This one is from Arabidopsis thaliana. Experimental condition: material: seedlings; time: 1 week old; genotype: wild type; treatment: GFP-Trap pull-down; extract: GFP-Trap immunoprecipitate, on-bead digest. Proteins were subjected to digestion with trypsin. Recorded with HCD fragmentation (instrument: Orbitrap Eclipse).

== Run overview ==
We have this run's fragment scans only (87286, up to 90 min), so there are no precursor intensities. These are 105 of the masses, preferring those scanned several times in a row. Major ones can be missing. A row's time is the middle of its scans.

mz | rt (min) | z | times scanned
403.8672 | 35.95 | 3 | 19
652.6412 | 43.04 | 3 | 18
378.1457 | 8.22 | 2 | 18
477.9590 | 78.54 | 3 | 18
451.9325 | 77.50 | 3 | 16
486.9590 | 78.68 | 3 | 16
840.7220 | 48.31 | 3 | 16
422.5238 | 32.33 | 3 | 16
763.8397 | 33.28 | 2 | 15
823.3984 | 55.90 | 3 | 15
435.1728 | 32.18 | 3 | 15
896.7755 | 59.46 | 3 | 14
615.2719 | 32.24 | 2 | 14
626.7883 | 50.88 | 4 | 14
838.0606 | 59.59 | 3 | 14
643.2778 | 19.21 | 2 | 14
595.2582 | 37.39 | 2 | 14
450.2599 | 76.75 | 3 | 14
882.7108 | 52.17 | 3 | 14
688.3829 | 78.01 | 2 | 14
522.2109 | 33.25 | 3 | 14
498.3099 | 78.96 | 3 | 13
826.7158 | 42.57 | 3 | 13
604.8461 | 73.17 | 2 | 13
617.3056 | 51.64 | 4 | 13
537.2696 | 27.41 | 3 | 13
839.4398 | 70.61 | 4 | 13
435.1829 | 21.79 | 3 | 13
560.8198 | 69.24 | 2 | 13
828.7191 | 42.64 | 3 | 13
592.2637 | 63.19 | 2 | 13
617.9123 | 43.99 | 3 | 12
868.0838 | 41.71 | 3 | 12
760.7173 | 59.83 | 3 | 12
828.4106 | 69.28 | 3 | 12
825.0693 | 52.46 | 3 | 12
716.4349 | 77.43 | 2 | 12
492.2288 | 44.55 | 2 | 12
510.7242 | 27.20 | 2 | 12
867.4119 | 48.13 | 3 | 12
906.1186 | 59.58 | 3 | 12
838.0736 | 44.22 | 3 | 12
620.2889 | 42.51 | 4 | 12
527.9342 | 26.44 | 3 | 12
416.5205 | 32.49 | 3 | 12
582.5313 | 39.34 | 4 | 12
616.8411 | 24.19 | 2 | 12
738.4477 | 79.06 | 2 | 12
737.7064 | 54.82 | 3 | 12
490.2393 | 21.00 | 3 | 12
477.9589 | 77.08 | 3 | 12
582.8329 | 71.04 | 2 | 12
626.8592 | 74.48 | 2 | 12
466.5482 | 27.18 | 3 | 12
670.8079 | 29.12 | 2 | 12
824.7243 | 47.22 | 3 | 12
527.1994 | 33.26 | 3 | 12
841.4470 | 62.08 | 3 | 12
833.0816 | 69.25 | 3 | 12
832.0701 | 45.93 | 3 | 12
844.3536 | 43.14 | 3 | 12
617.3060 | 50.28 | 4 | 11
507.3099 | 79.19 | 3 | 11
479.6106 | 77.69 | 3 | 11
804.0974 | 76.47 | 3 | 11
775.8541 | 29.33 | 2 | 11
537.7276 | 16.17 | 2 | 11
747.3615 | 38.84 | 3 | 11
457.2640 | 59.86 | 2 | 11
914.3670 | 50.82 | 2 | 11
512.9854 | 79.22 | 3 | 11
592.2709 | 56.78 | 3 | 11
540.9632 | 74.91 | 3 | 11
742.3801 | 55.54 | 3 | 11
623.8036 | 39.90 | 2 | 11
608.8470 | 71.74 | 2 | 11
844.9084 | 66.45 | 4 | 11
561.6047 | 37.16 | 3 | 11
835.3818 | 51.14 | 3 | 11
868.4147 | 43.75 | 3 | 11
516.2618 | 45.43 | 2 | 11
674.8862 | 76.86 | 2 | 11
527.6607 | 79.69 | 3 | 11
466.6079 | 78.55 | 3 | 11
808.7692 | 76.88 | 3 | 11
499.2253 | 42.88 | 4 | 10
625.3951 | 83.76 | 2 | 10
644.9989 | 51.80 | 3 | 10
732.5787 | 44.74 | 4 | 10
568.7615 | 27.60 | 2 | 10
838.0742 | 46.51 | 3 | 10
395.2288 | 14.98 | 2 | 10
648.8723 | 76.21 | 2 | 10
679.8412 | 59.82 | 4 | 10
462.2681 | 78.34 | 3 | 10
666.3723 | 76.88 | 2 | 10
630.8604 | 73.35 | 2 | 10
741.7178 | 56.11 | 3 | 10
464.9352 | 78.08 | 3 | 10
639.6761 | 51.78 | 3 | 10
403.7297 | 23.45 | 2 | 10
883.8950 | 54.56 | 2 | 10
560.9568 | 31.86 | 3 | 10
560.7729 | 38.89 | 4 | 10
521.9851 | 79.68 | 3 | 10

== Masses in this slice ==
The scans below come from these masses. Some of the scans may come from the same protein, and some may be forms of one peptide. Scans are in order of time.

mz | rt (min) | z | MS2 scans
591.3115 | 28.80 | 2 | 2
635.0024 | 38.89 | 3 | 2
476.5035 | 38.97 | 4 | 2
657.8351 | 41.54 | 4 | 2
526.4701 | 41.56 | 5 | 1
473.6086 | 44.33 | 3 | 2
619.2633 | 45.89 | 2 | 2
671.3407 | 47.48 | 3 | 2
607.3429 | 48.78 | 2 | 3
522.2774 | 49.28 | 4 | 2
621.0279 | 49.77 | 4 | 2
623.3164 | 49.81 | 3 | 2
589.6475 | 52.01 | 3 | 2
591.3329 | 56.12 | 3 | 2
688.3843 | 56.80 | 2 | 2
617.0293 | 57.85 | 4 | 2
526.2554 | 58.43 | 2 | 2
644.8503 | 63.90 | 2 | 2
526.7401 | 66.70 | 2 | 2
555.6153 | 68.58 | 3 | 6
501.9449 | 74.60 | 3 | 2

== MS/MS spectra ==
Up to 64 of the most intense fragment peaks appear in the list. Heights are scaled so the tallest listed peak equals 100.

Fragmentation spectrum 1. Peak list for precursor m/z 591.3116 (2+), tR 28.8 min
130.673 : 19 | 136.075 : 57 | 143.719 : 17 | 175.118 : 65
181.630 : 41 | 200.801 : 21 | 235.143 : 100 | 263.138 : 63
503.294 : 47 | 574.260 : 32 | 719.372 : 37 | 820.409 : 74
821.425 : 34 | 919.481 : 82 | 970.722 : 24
Proposed sequence: VYVTTDGSAIR
P(correct): 0.99
Protein: Jacalin-related lectin 11 (JAL11, Q5XF82)
Identified fragments: 175.12: y1, 503.29: y5, 719.37: y7, 820.41: y8, 919.48: y9, 263.14: b2, 235.14: a2, 136.08: imm. Y

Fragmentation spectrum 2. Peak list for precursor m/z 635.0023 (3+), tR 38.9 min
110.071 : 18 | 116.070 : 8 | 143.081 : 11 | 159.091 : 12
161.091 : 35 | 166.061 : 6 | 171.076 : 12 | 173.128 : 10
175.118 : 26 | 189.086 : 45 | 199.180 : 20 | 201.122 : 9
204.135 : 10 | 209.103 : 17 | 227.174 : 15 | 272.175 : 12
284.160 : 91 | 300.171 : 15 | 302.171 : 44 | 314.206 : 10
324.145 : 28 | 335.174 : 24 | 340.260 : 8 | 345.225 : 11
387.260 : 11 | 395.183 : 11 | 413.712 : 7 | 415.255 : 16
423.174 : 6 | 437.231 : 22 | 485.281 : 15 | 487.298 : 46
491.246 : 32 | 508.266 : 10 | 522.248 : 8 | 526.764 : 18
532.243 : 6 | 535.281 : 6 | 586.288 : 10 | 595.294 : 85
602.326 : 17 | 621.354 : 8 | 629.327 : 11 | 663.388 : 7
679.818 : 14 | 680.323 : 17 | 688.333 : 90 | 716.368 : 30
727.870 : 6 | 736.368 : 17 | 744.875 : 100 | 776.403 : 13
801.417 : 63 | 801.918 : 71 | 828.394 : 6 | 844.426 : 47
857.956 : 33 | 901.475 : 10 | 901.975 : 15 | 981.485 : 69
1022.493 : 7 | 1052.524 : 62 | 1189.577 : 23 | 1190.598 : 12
Proposed sequence: TSLILWHAHQNDAAAVR
P(correct): 0.99
Protein: Serine/threonine-protein kinase VIK (VIK, Q9XI87)
Identified fragments: 175.12: y1, 345.23: y3, 487.30: y5, 602.33: y6, 716.37: y7, 844.43: y8, 981.49: y9, 491.25: y9²⁺, 1052.52: y10, 526.76: y10²⁺, 1189.58: y11, 595.29: y11²⁺, 688.33: y12²⁺, 744.88: y13²⁺, 801.42: y14²⁺, 857.96: y15²⁺, 901.48: y16²⁺, 189.09: b2, 302.17: b3, 415.26: b4, 413.71: y8-H2O²⁺, 586.29: y11-H2O²⁺, 679.82: y12-NH3²⁺, 736.37: y13-NH3²⁺, 171.08: b2-H2O, 284.16: b3-H2O, 161.09: a2, 387.26: a4, 629.33: prec-NH3³⁺, 143.08: int AA, 173.13: int SL-CO, 199.18: int LI-CO, 201.12: int SL, 209.10: int HA, 227.17: int LI, 272.18: int LW-CO, 300.17: int LW, 314.21: int SLI, 324.15: int WH, 340.26: int LIL, 395.18: int WHA, 437.23: int LWH, 508.27: int LWHA, 532.24: int WHAH, 110.07: imm. H, 159.09: imm. W, 680.32: y12-NH3²⁺+i, 801.92: y14²⁺+i, 901.98: y16²⁺+i

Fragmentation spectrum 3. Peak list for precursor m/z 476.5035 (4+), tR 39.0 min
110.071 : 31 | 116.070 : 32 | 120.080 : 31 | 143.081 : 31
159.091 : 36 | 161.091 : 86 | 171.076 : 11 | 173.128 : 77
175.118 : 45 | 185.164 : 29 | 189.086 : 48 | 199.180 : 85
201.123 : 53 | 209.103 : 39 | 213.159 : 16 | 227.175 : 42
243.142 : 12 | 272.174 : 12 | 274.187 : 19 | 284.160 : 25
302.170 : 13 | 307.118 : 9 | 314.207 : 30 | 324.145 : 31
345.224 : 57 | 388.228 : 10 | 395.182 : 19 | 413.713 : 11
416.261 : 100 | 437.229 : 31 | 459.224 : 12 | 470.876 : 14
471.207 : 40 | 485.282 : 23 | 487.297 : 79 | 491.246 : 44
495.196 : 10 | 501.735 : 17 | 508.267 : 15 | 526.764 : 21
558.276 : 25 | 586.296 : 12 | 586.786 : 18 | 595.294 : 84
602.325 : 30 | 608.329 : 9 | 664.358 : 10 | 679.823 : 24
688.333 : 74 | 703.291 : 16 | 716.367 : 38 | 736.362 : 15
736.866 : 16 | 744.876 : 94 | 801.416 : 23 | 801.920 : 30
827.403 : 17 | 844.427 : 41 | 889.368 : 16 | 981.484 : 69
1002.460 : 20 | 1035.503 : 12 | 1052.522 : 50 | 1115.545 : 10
The same neutral mass as scan 2, at another charge and at about the same time. Recurring here: that scan's y9, y9²⁺, y10, y10²⁺, y11²⁺, y12²⁺, y13²⁺ and y14²⁺.
Proposed sequence: TSLILWHAHQNDAAAVR
P(correct): 0.99
Protein: Serine/threonine-protein kinase VIK (VIK, Q9XI87)
Identified fragments: 175.12: y1, 274.19: y2, 345.22: y3, 416.26: y4, 487.30: y5, 602.33: y6, 716.37: y7, 844.43: y8, 981.48: y9, 491.25: y9²⁺, 1052.52: y10, 526.76: y10²⁺, 595.29: y11²⁺, 688.33: y12²⁺, 459.22: y12³⁺, 744.88: y13²⁺, 801.42: y14²⁺, 189.09: b2, 302.17: b3, 827.40: y8-NH3, 413.71: y8-H2O²⁺, 1035.50: y10-NH3, 586.79: y11-NH3²⁺, 679.82: y12-NH3²⁺, 736.36: y13-NH3²⁺, 171.08: b2-H2O, 284.16: b3-H2O, 161.09: a2, 143.08: int AA, 173.13: int SL-CO, 199.18: int LI-CO, 201.12: int SL, 209.10: int HA, 227.18: int LI, 314.21: int SLI, 324.15: int WH, 395.18: int WHA, 437.23: int LWH, 495.20: int HQND, 508.27: int LWHA, 110.07: imm. H, 159.09: imm. W, 736.87: y13-NH3²⁺+i, 801.92: y14²⁺+i

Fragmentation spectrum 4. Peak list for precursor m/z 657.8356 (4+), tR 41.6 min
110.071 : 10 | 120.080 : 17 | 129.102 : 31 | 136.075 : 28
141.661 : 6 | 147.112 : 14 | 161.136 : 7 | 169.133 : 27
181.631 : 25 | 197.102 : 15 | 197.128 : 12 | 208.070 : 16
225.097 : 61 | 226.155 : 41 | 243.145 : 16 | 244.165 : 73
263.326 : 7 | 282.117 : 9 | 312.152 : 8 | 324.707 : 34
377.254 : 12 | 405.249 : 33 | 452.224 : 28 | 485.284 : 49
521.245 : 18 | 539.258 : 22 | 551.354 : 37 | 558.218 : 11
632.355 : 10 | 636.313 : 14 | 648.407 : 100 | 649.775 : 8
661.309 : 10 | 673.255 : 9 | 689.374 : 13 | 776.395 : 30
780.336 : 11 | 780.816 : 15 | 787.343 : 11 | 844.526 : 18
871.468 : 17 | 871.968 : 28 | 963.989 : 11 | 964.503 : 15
Proposed sequence: SHGGLSYGQN[+0.9840]GSHFEPKPVPPPIPK
P(correct): 0.90
Protein: Serine/threonine-protein kinase VIK (VIK, Q9XI87)
Identified fragments: 147.11: y1, 244.17: y2, 551.35: y5, 648.41: y6, 324.71: y6²⁺, 844.53: y8, 871.47: y16²⁺, 225.10: b2, 282.12: b3, 452.22: b5, 539.26: b6, 129.10: y1-H2O, 226.16: y2-H2O, 521.25: b6-H2O, 197.10: a2, 169.13: int PV-CO, 197.13: int PV, 405.25: int PPPI, 110.07: imm. H, 120.08: imm. F, 136.08: imm. Y, 871.97: y16²⁺+i

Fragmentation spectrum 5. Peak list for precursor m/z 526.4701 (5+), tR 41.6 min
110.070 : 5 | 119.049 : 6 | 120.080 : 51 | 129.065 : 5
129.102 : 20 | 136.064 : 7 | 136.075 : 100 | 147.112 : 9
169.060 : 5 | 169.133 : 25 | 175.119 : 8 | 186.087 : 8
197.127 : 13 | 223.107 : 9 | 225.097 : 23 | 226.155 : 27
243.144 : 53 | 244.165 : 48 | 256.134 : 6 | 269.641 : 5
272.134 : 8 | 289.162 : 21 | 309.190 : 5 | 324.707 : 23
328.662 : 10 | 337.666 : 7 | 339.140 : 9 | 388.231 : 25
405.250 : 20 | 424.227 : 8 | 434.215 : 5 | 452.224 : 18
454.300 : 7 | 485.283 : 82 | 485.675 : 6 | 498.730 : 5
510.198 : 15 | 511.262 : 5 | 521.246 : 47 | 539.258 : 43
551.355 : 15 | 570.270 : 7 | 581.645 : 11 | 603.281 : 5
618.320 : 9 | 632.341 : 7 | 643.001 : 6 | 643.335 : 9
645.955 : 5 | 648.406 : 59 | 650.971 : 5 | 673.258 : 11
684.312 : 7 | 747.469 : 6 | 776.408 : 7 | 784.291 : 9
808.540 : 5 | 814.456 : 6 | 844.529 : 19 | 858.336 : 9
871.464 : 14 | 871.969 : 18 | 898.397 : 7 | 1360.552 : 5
The same neutral mass as scan 4, in a different charge state and at about the same time. The peaks in common include that scan's b6, y1, y2, y5, y6, y6²⁺, y8 and y16²⁺.
Proposed sequence: SHGGLSYGQN[+0.9840]GSHFEPKPVPPPIPK
P(correct): 0.90
Protein: Serine/threonine-protein kinase VIK (VIK, Q9XI87)
Identified fragments: 147.11: y1, 244.17: y2, 454.30: y4, 551.36: y5, 648.41: y6, 324.71: y6²⁺, 747.47: y7, 844.53: y8, 871.46: y16²⁺, 643.00: y18³⁺, 225.10: b2, 339.14: b4, 452.22: b5, 539.26: b6, 129.10: y1-H2O, 226.16: y2-H2O, 434.22: b5-H2O, 521.25: b6-H2O, 684.31: b7-H2O, 424.23: a5, 511.26: a6, 169.13: int PV-CO, 186.09: int GQ, 197.13: int PV, 405.25: int PPPI, 110.07: imm. H, 120.08: imm. F, 136.08: imm. Y, 643.34: y18³⁺+i, 871.97: y16²⁺+i

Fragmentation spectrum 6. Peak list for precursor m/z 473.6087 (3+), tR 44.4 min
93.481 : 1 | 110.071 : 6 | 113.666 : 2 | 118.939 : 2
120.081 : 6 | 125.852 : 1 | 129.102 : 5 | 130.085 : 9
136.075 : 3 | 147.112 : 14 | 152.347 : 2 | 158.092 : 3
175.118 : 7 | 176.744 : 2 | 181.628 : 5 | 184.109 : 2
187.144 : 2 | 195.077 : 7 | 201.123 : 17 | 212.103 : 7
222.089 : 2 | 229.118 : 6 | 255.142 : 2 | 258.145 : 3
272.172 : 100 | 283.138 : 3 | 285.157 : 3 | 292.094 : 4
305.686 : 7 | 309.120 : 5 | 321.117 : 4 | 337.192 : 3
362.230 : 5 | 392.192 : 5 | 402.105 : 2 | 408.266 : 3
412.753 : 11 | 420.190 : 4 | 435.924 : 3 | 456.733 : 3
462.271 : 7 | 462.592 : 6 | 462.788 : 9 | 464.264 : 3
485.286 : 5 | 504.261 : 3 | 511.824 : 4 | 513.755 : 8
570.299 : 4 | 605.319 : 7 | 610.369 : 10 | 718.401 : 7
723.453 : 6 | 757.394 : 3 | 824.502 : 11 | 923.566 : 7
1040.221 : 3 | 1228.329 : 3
Proposed sequence: NPNAVVTLHNLVK
P(correct): 0.99
Protein: Protein arginine N-methyltransferase 1.5 (PMRT15, Q8GWT4)
Identified fragments: 147.11: y1, 610.37: y5, 305.69: y5²⁺, 723.45: y6, 362.23: y6²⁺, 824.50: y7, 412.75: y7²⁺, 923.57: y8, 511.82: y9²⁺, 212.10: b2, 129.10: y1-H2O, 130.09: y1-NH3, 195.08: b2-NH3, 309.12: b3-NH3, 184.11: a2, 283.14: int PNA, 285.16: int NAV, 464.26: int HNLV, 110.07: imm. H

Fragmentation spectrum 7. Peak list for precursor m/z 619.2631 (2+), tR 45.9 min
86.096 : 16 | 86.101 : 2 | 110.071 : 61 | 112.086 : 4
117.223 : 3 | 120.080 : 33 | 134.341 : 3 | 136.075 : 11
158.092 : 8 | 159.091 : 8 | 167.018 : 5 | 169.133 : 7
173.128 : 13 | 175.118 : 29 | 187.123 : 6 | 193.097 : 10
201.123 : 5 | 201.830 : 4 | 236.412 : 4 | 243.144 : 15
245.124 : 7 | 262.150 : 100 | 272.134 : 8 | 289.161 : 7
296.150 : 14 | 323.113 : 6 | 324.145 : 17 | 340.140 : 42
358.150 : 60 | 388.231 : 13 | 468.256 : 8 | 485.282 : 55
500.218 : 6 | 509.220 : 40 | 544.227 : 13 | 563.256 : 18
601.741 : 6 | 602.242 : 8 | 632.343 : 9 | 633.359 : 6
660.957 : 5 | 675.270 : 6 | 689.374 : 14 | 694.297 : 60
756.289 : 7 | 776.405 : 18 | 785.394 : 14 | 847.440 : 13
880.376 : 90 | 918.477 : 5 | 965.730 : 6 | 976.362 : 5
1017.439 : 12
Proposed sequence: GYHWMWDSR
P(correct): 0.99
Protein: 1,4-alpha-glucan-branching enzyme 2-2, chloroplastic/amyloplastic (SBE2.2, Q9LZS3) (or a close relative)
Identified fragments: 175.12: y1, 262.15: y2, 563.26: y4, 694.30: y5, 880.38: y6, 1017.44: y7, 509.22: y7²⁺, 358.15: b3, 544.23: b4, 675.27: b5, 158.09: y1-NH3, 245.12: y2-NH3, 500.22: y7-H2O²⁺, 340.14: b3-H2O, 193.10: a2, 296.15: int HW-CO, 324.15: int HW, 110.07: imm. H, 112.09: imm. R-NH3, 136.08: imm. Y, 159.09: imm. W

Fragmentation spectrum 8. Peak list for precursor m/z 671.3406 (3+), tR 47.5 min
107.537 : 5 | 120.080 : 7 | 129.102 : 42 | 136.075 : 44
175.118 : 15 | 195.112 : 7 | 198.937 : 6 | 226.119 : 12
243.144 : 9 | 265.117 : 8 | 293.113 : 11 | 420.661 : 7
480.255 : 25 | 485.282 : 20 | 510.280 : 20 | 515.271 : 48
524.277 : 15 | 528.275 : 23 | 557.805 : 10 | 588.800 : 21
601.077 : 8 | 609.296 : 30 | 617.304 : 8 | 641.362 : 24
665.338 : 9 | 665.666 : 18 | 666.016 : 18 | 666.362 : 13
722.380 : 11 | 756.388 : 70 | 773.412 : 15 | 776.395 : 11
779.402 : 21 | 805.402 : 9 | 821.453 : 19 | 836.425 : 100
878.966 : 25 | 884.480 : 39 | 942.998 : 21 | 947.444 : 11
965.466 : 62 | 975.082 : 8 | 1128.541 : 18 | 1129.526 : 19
Proposed sequence: LREEIDKYEGGLEAFSR
P(correct): 0.99
Protein: 1,4-alpha-glucan-branching enzyme 2-2, chloroplastic/amyloplastic (SBE2.2, Q9LZS3)
Identified fragments: 175.12: y1, 480.26: y4, 609.30: y5, 722.38: y6, 779.40: y7, 836.43: y8, 965.47: y9, 1128.54: y10, 528.28: b4, 641.36: b5, 756.39: b6, 884.48: b7, 524.28: b8²⁺, 588.80: b9²⁺, 617.30: b10²⁺, 947.44: y9-H2O, 515.27: b8-H2O²⁺, 665.34: prec-H2O³⁺, 665.67: prec-NH3³⁺, 265.12: int YE-CO, 293.11: int YE, 120.08: imm. F, 136.08: imm. Y

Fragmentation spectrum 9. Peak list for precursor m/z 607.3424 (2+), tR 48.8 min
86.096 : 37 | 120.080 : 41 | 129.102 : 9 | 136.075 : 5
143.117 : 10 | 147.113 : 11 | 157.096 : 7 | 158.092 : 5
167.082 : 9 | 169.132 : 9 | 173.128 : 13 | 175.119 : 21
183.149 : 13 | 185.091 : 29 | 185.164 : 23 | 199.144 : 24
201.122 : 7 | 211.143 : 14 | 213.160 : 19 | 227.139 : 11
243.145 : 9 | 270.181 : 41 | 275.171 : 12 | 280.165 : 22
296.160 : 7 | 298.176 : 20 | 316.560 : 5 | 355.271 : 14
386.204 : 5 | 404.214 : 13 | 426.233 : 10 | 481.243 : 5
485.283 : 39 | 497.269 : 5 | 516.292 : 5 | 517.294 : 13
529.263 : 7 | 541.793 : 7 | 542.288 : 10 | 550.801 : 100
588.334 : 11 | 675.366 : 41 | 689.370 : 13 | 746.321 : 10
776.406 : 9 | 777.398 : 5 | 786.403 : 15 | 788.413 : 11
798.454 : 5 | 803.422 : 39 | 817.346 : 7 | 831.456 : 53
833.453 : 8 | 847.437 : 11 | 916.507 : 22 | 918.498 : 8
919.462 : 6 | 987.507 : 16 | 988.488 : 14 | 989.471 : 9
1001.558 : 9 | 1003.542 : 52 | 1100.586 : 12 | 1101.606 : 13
Proposed sequence: IPSIQSAIEGAK
P(correct): 0.99
Protein: Jacalin-related lectin 11 (JAL11, Q5XF82)
Identified fragments: 147.11: y1, 275.17: y3, 404.21: y4, 517.29: y5, 588.33: y6, 675.37: y7, 803.42: y8, 916.51: y9, 1003.54: y10, 1100.59: y11, 550.80: y11²⁺, 211.14: b2, 298.18: b3, 129.10: y1-H2O, 201.12: y2-NH3, 386.20: y4-H2O, 786.40: y8-NH3, 541.79: y11-H2O²⁺, 542.29: y11-NH3²⁺, 280.17: b3-H2O, 183.15: a2, 270.18: a3, 157.10: int PS-CO, 167.08: int PS-H2O, 185.09: int PS, 426.23: int PSIQ, 86.10: imm. L/I

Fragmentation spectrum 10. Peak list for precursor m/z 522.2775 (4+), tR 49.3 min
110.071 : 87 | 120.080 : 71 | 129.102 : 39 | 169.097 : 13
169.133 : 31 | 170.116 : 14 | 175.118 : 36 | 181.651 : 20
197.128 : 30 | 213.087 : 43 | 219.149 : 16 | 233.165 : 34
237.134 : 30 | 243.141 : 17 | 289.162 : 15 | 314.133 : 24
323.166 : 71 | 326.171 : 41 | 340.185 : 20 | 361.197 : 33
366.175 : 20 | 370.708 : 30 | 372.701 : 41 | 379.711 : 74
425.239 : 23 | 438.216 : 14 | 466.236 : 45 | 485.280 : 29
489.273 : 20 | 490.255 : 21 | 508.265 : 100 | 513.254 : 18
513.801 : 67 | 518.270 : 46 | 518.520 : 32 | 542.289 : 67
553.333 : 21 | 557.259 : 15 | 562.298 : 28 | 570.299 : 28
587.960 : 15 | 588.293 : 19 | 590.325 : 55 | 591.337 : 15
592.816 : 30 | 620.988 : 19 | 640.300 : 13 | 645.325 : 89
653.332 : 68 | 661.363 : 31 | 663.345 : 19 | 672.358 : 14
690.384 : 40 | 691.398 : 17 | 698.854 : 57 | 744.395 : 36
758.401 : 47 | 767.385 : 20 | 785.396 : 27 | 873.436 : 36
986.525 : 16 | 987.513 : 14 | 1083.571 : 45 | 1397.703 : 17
Proposed sequence: KPVEVHPDTPLEVHFWR
P(correct): 0.99
Protein: Protein arginine N-methyltransferase 1.5 (PMRT15, Q8GWT4)
Identified fragments: 175.12: y1, 361.20: y2, 508.27: y3, 645.33: y4, 323.17: y4²⁺, 744.40: y5, 372.70: y5²⁺, 873.44: y6, 986.53: y7, 1083.57: y8, 542.29: y8²⁺, 592.82: y9²⁺, 698.85: y11²⁺, 466.24: y11³⁺, 767.39: y12²⁺, 587.96: y14³⁺, 620.99: y15³⁺, 653.33: y16³⁺, 553.33: b5, 690.38: b6, 490.26: y3-H2O, 663.35: b12-NH3²⁺, 169.13: int PV-CO, 197.13: int PV, 213.09: int PD, 237.13: int VH, 314.13: int PDT, 326.17: int PVE, 340.19: int PLE, 366.18: int EVH, 425.24: int PVEV, 562.30: int PVEVH, 110.07: imm. H, 120.08: imm. F, 588.29: y14³⁺+i

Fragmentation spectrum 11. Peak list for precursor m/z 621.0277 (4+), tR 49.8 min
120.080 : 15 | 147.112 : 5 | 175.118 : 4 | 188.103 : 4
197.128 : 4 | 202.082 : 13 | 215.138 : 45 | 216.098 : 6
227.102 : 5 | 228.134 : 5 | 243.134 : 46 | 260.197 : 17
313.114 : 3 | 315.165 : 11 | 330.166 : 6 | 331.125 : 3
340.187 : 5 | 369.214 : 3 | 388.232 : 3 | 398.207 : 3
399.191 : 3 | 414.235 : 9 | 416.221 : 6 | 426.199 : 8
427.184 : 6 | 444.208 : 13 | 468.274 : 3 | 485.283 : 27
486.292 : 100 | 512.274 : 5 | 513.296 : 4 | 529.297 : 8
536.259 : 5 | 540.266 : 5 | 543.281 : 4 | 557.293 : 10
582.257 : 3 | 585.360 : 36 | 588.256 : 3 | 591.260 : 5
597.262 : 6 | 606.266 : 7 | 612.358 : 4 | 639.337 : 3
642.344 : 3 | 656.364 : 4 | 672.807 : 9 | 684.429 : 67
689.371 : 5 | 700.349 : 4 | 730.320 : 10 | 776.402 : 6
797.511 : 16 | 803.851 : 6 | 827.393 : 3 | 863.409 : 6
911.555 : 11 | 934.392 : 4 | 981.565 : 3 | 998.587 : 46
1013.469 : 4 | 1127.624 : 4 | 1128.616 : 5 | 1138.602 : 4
Proposed sequence: NTLDGLNM[+15.9949]FDGTDAHYFHSGPR
P(correct): 0.95
Protein: 1,4-alpha-glucan-branching enzyme 2-2, chloroplastic/amyloplastic (SBE2.2, Q9LZS3)
Identified fragments: 175.12: y1, 416.22: y4, 700.35: y6, 863.41: y7, 536.26: y9²⁺, 672.81: y12²⁺, 730.32: y13²⁺, 803.85: y14²⁺, 934.39: y16²⁺, 216.10: b2, 444.21: b4, 426.20: b4-H2O, 427.18: b4-NH3, 188.10: a2, 120.08: imm. F
Probable co-eluting peptide: LESNIVVPEIK [z=2] - 147.11: y1, 243.13: b2, 260.20: y2, 330.17: b3, 486.29: y4, 557.29: b5, 585.36: y5, 684.43: y6, 797.51: y7, 911.56: y8, 998.59: y9, 1127.62: y10

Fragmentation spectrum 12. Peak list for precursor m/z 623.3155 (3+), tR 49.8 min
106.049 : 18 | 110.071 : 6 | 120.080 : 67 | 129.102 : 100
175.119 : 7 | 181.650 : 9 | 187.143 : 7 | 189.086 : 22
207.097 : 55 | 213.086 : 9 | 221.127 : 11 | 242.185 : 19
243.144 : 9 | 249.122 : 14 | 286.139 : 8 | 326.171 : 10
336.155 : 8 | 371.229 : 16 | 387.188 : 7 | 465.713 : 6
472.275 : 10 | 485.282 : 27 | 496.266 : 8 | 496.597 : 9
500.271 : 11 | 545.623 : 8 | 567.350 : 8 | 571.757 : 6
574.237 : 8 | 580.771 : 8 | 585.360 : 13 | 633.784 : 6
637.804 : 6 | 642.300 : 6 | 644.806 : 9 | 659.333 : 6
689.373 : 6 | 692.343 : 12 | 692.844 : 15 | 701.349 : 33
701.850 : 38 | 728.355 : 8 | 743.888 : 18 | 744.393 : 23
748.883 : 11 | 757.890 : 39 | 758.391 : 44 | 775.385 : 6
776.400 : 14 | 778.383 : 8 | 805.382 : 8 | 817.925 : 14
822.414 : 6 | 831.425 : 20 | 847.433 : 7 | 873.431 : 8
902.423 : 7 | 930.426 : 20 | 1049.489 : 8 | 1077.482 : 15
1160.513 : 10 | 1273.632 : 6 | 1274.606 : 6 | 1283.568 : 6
Proposed sequence: IKETLPSDHHWGLFTS
P(correct): 0.99
Protein: Serine/threonine-protein kinase VIK (VIK, Q9XI87)
Identified fragments: 106.05: y1, 207.10: y2, 1283.57: y11, 642.30: y11²⁺, 242.19: b2, 371.23: b3, 472.28: b4, 585.36: b5, 701.35: b12²⁺, 757.89: b13²⁺, 831.43: b14²⁺, 189.09: y2-H2O, 336.16: y3-H2O, 692.34: y6-H2O, 567.35: b5-H2O, 748.88: b13-H2O²⁺, 822.41: b14-H2O²⁺, 873.43: b15-NH3²⁺, 221.13: int FT-CO, 249.12: int FT, 574.24: int PSDHH, 110.07: imm. H, 120.08: imm. F, 701.85: b12²⁺+i, 758.39: b13²⁺+i

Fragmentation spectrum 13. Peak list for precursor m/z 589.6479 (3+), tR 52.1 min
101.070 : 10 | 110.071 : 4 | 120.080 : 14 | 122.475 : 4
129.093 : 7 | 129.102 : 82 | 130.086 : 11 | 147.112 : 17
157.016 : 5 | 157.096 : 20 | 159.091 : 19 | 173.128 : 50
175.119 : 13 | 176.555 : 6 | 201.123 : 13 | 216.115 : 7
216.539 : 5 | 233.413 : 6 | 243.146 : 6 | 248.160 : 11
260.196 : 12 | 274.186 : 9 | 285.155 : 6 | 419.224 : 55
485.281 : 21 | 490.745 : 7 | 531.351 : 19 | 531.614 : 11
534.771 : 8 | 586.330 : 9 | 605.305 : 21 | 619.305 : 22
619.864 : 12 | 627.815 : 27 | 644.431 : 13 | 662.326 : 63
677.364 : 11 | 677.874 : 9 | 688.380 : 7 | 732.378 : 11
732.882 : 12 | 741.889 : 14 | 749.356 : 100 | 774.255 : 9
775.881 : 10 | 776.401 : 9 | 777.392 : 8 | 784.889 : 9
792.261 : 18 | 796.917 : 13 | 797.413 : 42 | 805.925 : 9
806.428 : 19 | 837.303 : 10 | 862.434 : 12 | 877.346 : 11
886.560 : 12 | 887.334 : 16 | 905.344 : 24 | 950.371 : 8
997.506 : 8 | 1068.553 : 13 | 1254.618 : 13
Proposed sequence: GVQEDSHQEIISALIK
P(correct): 0.99
Protein: glucan endo-1,3-beta-D-glucosidase (At5g15870, Q9LFT3)
Identified fragments: 147.11: y1, 260.20: y2, 531.35: y5, 644.43: y6, 886.56: y8, 619.86: y11²⁺, 677.36: y12²⁺, 741.89: y13²⁺, 805.93: y14²⁺, 157.10: b2, 285.16: b3, 130.09: y1-NH3, 732.88: y13-H2O²⁺, 796.92: y14-H2O²⁺, 797.41: y14-NH3²⁺, 129.10: a2, 101.07: imm. Q, 110.07: imm. H

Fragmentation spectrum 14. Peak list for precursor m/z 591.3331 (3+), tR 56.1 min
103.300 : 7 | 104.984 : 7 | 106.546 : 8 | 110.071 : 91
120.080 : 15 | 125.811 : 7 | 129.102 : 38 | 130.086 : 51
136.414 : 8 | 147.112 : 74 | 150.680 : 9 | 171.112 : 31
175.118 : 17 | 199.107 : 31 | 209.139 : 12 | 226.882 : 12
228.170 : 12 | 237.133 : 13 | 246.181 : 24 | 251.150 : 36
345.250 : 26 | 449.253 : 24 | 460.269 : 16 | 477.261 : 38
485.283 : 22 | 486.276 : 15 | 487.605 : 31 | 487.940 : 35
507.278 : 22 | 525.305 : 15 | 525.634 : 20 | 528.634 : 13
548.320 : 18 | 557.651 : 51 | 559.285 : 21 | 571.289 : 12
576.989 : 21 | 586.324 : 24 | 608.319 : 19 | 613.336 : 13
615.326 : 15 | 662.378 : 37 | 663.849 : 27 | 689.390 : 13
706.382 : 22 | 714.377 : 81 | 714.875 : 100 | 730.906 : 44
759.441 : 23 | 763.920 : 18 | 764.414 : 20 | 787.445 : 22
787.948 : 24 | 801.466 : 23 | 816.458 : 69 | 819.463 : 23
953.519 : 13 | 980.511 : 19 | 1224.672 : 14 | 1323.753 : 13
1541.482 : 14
Proposed sequence: TPLHVASLHGWIDVVK
P(correct): 0.99
Protein: Serine/threonine-protein kinase VIK (VIK, Q9XI87)
Identified fragments: 147.11: y1, 246.18: y2, 345.25: y3, 460.27: y4, 759.44: y6, 816.46: y7, 953.52: y8, 477.26: y8²⁺, 1224.67: y11, 1323.75: y12, 662.38: y12²⁺, 730.91: y13²⁺, 487.61: y13³⁺, 787.45: y14²⁺, 557.65: y15³⁺, 199.11: b2, 449.25: b4, 548.32: b5, 706.38: b7, 819.46: b8, 507.28: b10²⁺, 714.38: b13²⁺, 763.92: b14²⁺, 129.10: y1-H2O, 130.09: y1-NH3, 228.17: y2-H2O, 801.47: b8-H2O, 171.11: a2, 209.14: int HV-CO, 237.13: int HV, 251.15: int LH, 110.07: imm. H, 487.94: y13³⁺+i, 714.88: b13²⁺+i, 787.95: y14²⁺+i

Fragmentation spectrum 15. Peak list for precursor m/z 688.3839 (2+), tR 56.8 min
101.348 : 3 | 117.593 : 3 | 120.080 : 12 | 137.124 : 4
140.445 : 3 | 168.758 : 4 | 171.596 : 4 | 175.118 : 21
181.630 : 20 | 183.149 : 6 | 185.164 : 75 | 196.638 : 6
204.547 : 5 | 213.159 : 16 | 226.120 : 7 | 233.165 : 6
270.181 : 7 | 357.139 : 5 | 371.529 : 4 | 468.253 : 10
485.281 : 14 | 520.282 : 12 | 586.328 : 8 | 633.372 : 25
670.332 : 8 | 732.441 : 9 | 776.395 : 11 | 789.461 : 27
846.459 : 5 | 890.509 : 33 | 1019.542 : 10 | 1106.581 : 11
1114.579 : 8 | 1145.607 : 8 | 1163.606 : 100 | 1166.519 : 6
Proposed sequence: VIGSETGVITMLR
P(correct): 0.99
Protein: Jacalin-related lectin 11 (JAL11, Q5XF82)
Identified fragments: 175.12: y1, 633.37: y5, 732.44: y6, 789.46: y7, 890.51: y8, 1019.54: y9, 1106.58: y10, 1163.61: y11, 213.16: b2, 270.18: b3, 185.16: a2

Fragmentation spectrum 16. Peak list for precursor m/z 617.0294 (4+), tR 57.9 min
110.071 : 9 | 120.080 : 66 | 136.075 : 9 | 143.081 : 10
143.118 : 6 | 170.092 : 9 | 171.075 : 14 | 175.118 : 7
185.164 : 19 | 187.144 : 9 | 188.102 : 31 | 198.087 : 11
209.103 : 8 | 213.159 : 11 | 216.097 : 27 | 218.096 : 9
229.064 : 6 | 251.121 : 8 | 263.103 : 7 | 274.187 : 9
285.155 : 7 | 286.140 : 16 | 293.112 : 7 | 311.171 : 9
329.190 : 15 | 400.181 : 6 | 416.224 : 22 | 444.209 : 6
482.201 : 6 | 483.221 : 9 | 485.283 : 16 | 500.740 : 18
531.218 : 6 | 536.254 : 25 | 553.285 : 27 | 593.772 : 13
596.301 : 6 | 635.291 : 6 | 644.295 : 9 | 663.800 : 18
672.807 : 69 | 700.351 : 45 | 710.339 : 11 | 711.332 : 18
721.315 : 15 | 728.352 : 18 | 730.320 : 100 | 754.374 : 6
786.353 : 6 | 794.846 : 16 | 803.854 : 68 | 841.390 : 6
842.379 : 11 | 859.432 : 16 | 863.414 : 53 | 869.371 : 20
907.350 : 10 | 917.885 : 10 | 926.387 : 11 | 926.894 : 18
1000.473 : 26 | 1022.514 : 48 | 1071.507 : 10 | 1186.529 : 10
Compared with scan 11, this peptide measures about 15.99 Da lighter. The peaks in common include that scan's y1, y4, y6, y7, y9²⁺, y12²⁺, y13²⁺ and y14²⁺. Moved by the same mass, divided by the ion's charge: that scan's y16²⁺ to 926.39.
Proposed sequence: NTLDGLNMFDGTDAHYFHSGPR
P(correct): 0.99
Protein: 1,4-alpha-glucan-branching enzyme 2-2, chloroplastic/amyloplastic (SBE2.2, Q9LZS3)
Identified fragments: 175.12: y1, 329.19: y3, 416.22: y4, 553.29: y5, 700.35: y6, 863.41: y7, 1000.47: y8, 500.74: y8²⁺, 1071.51: y9, 536.25: y9²⁺, 1186.53: y10, 593.77: y10²⁺, 644.30: y11²⁺, 672.81: y12²⁺, 730.32: y13²⁺, 803.85: y14²⁺, 869.37: y15²⁺, 926.39: y16²⁺, 216.10: b2, 444.21: b4, 728.35: b7, 635.29: y11-H2O²⁺, 663.80: y12-H2O²⁺, 721.32: y13-H2O²⁺, 794.85: y14-H2O²⁺, 917.89: y16-NH3²⁺, 198.09: b2-H2O, 311.17: b3-H2O, 483.22: b5-H2O, 596.30: b6-H2O, 710.34: b7-H2O, 711.33: b7-NH3, 841.39: b8-H2O, 842.38: b8-NH3, 188.10: a2, 209.10: int AH, 263.10: int FD, 285.16: int GLN, 286.14: int LDG, 400.18: int DGLN, 110.07: imm. H, 120.08: imm. F, 136.08: imm. Y, 926.89: y16²⁺+i

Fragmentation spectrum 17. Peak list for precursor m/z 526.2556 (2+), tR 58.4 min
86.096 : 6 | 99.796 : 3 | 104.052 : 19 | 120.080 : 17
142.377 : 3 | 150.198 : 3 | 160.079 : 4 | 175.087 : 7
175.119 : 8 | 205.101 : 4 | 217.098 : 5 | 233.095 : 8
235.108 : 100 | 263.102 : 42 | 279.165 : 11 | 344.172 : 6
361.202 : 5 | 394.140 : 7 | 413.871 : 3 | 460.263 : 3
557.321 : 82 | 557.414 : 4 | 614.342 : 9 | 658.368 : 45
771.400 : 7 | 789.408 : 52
Proposed sequence: DFMTPVWR
P(correct): 0.99
Protein: Protein transport protein SEC13 homolog B (SEC13B, O64740)
Identified fragments: 175.12: y1, 361.20: y2, 460.26: y3, 557.32: y4, 279.17: y4²⁺, 658.37: y5, 789.41: y6, 263.10: b2, 394.14: b3, 344.17: y2-NH3, 771.40: y6-H2O, 235.11: a2, 205.10: int MT-CO, 233.10: int MT, 104.05: imm. M, 120.08: imm. F

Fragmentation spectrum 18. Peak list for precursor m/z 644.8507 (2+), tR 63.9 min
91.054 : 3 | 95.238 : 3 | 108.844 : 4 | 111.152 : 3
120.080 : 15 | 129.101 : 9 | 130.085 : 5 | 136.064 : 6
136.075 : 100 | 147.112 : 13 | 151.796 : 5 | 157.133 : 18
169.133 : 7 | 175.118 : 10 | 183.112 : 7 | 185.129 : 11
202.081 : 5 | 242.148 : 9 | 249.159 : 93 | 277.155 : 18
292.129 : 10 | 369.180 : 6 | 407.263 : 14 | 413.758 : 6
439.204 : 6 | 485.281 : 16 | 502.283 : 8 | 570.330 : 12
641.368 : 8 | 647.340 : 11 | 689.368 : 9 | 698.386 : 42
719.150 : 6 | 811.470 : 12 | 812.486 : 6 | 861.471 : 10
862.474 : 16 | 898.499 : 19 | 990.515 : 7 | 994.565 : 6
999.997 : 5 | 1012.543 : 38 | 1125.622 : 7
Proposed sequence: YLNSLGAYFIK
P(correct): 0.99
Protein: Jacalin-related lectin 11 (JAL11, Q5XF82)
Identified fragments: 147.11: y1, 407.26: y3, 570.33: y4, 641.37: y5, 698.39: y6, 811.47: y7, 898.50: y8, 1012.54: y9, 1125.62: y10, 277.16: b2, 129.10: y1-H2O, 130.09: y1-NH3, 249.16: a2, 202.08: int NS, 242.15: int LGA, 292.13: int GAY, 120.08: imm. F, 136.08: imm. Y

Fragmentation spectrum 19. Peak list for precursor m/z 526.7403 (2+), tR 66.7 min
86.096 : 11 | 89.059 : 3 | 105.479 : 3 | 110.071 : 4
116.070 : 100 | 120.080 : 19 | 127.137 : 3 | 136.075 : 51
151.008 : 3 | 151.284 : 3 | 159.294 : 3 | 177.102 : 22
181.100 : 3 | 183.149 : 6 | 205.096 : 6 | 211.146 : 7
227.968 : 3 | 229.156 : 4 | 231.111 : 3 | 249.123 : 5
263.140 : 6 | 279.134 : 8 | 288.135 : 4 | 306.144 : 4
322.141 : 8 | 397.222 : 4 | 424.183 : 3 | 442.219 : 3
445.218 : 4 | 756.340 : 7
Proposed sequence: GFTFTGYYP
P(correct): 0.98
Protein: Mitochondrial ATP synthase subunit G protein (C24_LOCUS19633, A0A5S9XWZ1)
Identified fragments: 116.07: y1, 279.13: y2, 205.10: b2, 306.14: b3, 288.14: b3-H2O, 756.34: b7-H2O, 177.10: a2, 231.11: int FT-H2O, 249.12: int FT, 322.14: int TGY, 120.08: imm. F, 136.08: imm. Y

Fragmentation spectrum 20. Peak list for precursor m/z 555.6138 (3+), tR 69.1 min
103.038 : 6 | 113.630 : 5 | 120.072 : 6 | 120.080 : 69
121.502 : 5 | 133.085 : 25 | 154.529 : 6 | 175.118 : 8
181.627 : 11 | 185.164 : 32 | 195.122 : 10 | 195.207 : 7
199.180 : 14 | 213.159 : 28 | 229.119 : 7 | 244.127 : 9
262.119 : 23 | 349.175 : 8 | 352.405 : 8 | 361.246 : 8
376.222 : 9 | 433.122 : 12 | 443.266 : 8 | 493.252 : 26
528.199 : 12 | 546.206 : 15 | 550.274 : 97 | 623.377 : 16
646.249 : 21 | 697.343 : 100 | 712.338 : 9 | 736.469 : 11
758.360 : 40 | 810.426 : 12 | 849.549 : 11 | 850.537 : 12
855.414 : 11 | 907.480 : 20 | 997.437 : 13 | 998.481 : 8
Proposed sequence: IVLDSDDPLFGGFNR
P(correct): 0.99
Protein: 1,4-alpha-glucan-branching enzyme 2-2, chloroplastic/amyloplastic (SBE2.2, Q9LZS3)
Identified fragments: 175.12: y1, 493.25: y4, 550.27: y5, 697.34: y6, 349.18: y6²⁺, 810.43: y7, 907.48: y8, 213.16: b2, 758.36: b7, 855.41: b8, 185.16: a2, 229.12: int LD, 262.12: int FN, 433.12: int DSDD, 120.08: imm. F

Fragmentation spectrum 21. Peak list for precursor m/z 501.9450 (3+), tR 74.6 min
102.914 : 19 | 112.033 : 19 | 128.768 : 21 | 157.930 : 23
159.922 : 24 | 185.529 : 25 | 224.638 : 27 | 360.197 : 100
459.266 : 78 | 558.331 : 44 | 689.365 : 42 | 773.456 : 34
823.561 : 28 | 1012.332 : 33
Proposed sequence: ASELTTVLMVVGAGR
P(correct): 0.90
Protein: Protein arginine N-methyltransferase 1.5 (PMRT15, Q8GWT4)
Identified fragments: 360.20: y4, 459.27: y5, 558.33: y6, 689.37: y7

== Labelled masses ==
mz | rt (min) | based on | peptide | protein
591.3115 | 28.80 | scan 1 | VYVTTDGSAIR | JAL11
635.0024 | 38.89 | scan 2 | TSLILWHAHQNDAAAVR | VIK
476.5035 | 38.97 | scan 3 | TSLILWHAHQNDAAAVR | VIK
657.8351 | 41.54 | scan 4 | SHGGLSYGQN[+0.9840]GSHFEPKPVPPPIPK | VIK
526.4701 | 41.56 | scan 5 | SHGGLSYGQN[+0.9840]GSHFEPKPVPPPIPK | VIK
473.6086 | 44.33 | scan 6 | NPNAVVTLHNLVK | PMRT15
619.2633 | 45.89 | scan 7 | GYHWMWDSR | SBE2.2 (or a close relative)
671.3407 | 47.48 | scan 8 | LREEIDKYEGGLEAFSR | SBE2.2
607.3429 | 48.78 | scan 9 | IPSIQSAIEGAK | JAL11
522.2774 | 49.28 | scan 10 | KPVEVHPDTPLEVHFWR | PMRT15
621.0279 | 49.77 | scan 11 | NTLDGLNM[+15.9949]FDGTDAHYFHSGPR | SBE2.2
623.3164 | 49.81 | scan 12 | IKETLPSDHHWGLFTS | VIK
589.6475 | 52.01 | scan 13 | GVQEDSHQEIISALIK | glucan endo-1,3-beta-D-glucosidase (Q9LFT3)
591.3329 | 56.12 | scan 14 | TPLHVASLHGWIDVVK | VIK
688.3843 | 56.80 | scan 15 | VIGSETGVITMLR | JAL11
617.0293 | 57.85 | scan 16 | NTLDGLNMFDGTDAHYFHSGPR | SBE2.2
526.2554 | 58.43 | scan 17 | DFMTPVWR | SEC13B
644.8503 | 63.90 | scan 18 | YLNSLGAYFIK | JAL11
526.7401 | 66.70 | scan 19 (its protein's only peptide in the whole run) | GFTFTGYYP | Mitochondrial ATP synthase subunit G protein (A0A5S9XWZ1) (rests on one peptide)
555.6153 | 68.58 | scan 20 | IVLDSDDPLFGGFNR | SBE2.2
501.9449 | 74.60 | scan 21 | ASELTTVLMVVGAGR | PMRT15

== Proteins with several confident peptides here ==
- Scans 1, 9, 15 and 18: 4 peptides of Jacalin-related lectin 11 (JAL11, Q5XF82). These scans cover residues 133-155, 173-183 and 382-394 of its 444 residues.
- Scans 2, 3, 4, 5, 12 and 14: 4 peptides of Serine/threonine-protein kinase VIK (VIK, Q9XI87). These scans cover residues 38-54, 73-88, 125-149 and 423-438 of its 438 residues.
- Scans 6, 10 and 21: 3 peptides of Protein arginine N-methyltransferase 1.5 (PMRT15, Q8GWT4). These scans cover residues 360-374, 400-412 and 593-609 of its 642 residues.
- Scans 7, 8, 11, 16 and 20: 4 peptides of 1,4-alpha-glucan-branching enzyme 2-2, chloroplastic/amyloplastic (SBE2.2, Q9LZS3). These scans cover residues 149-165, 389-419 and 752-766 of its 805 residues. 1 of the peptides could also come from a close relative.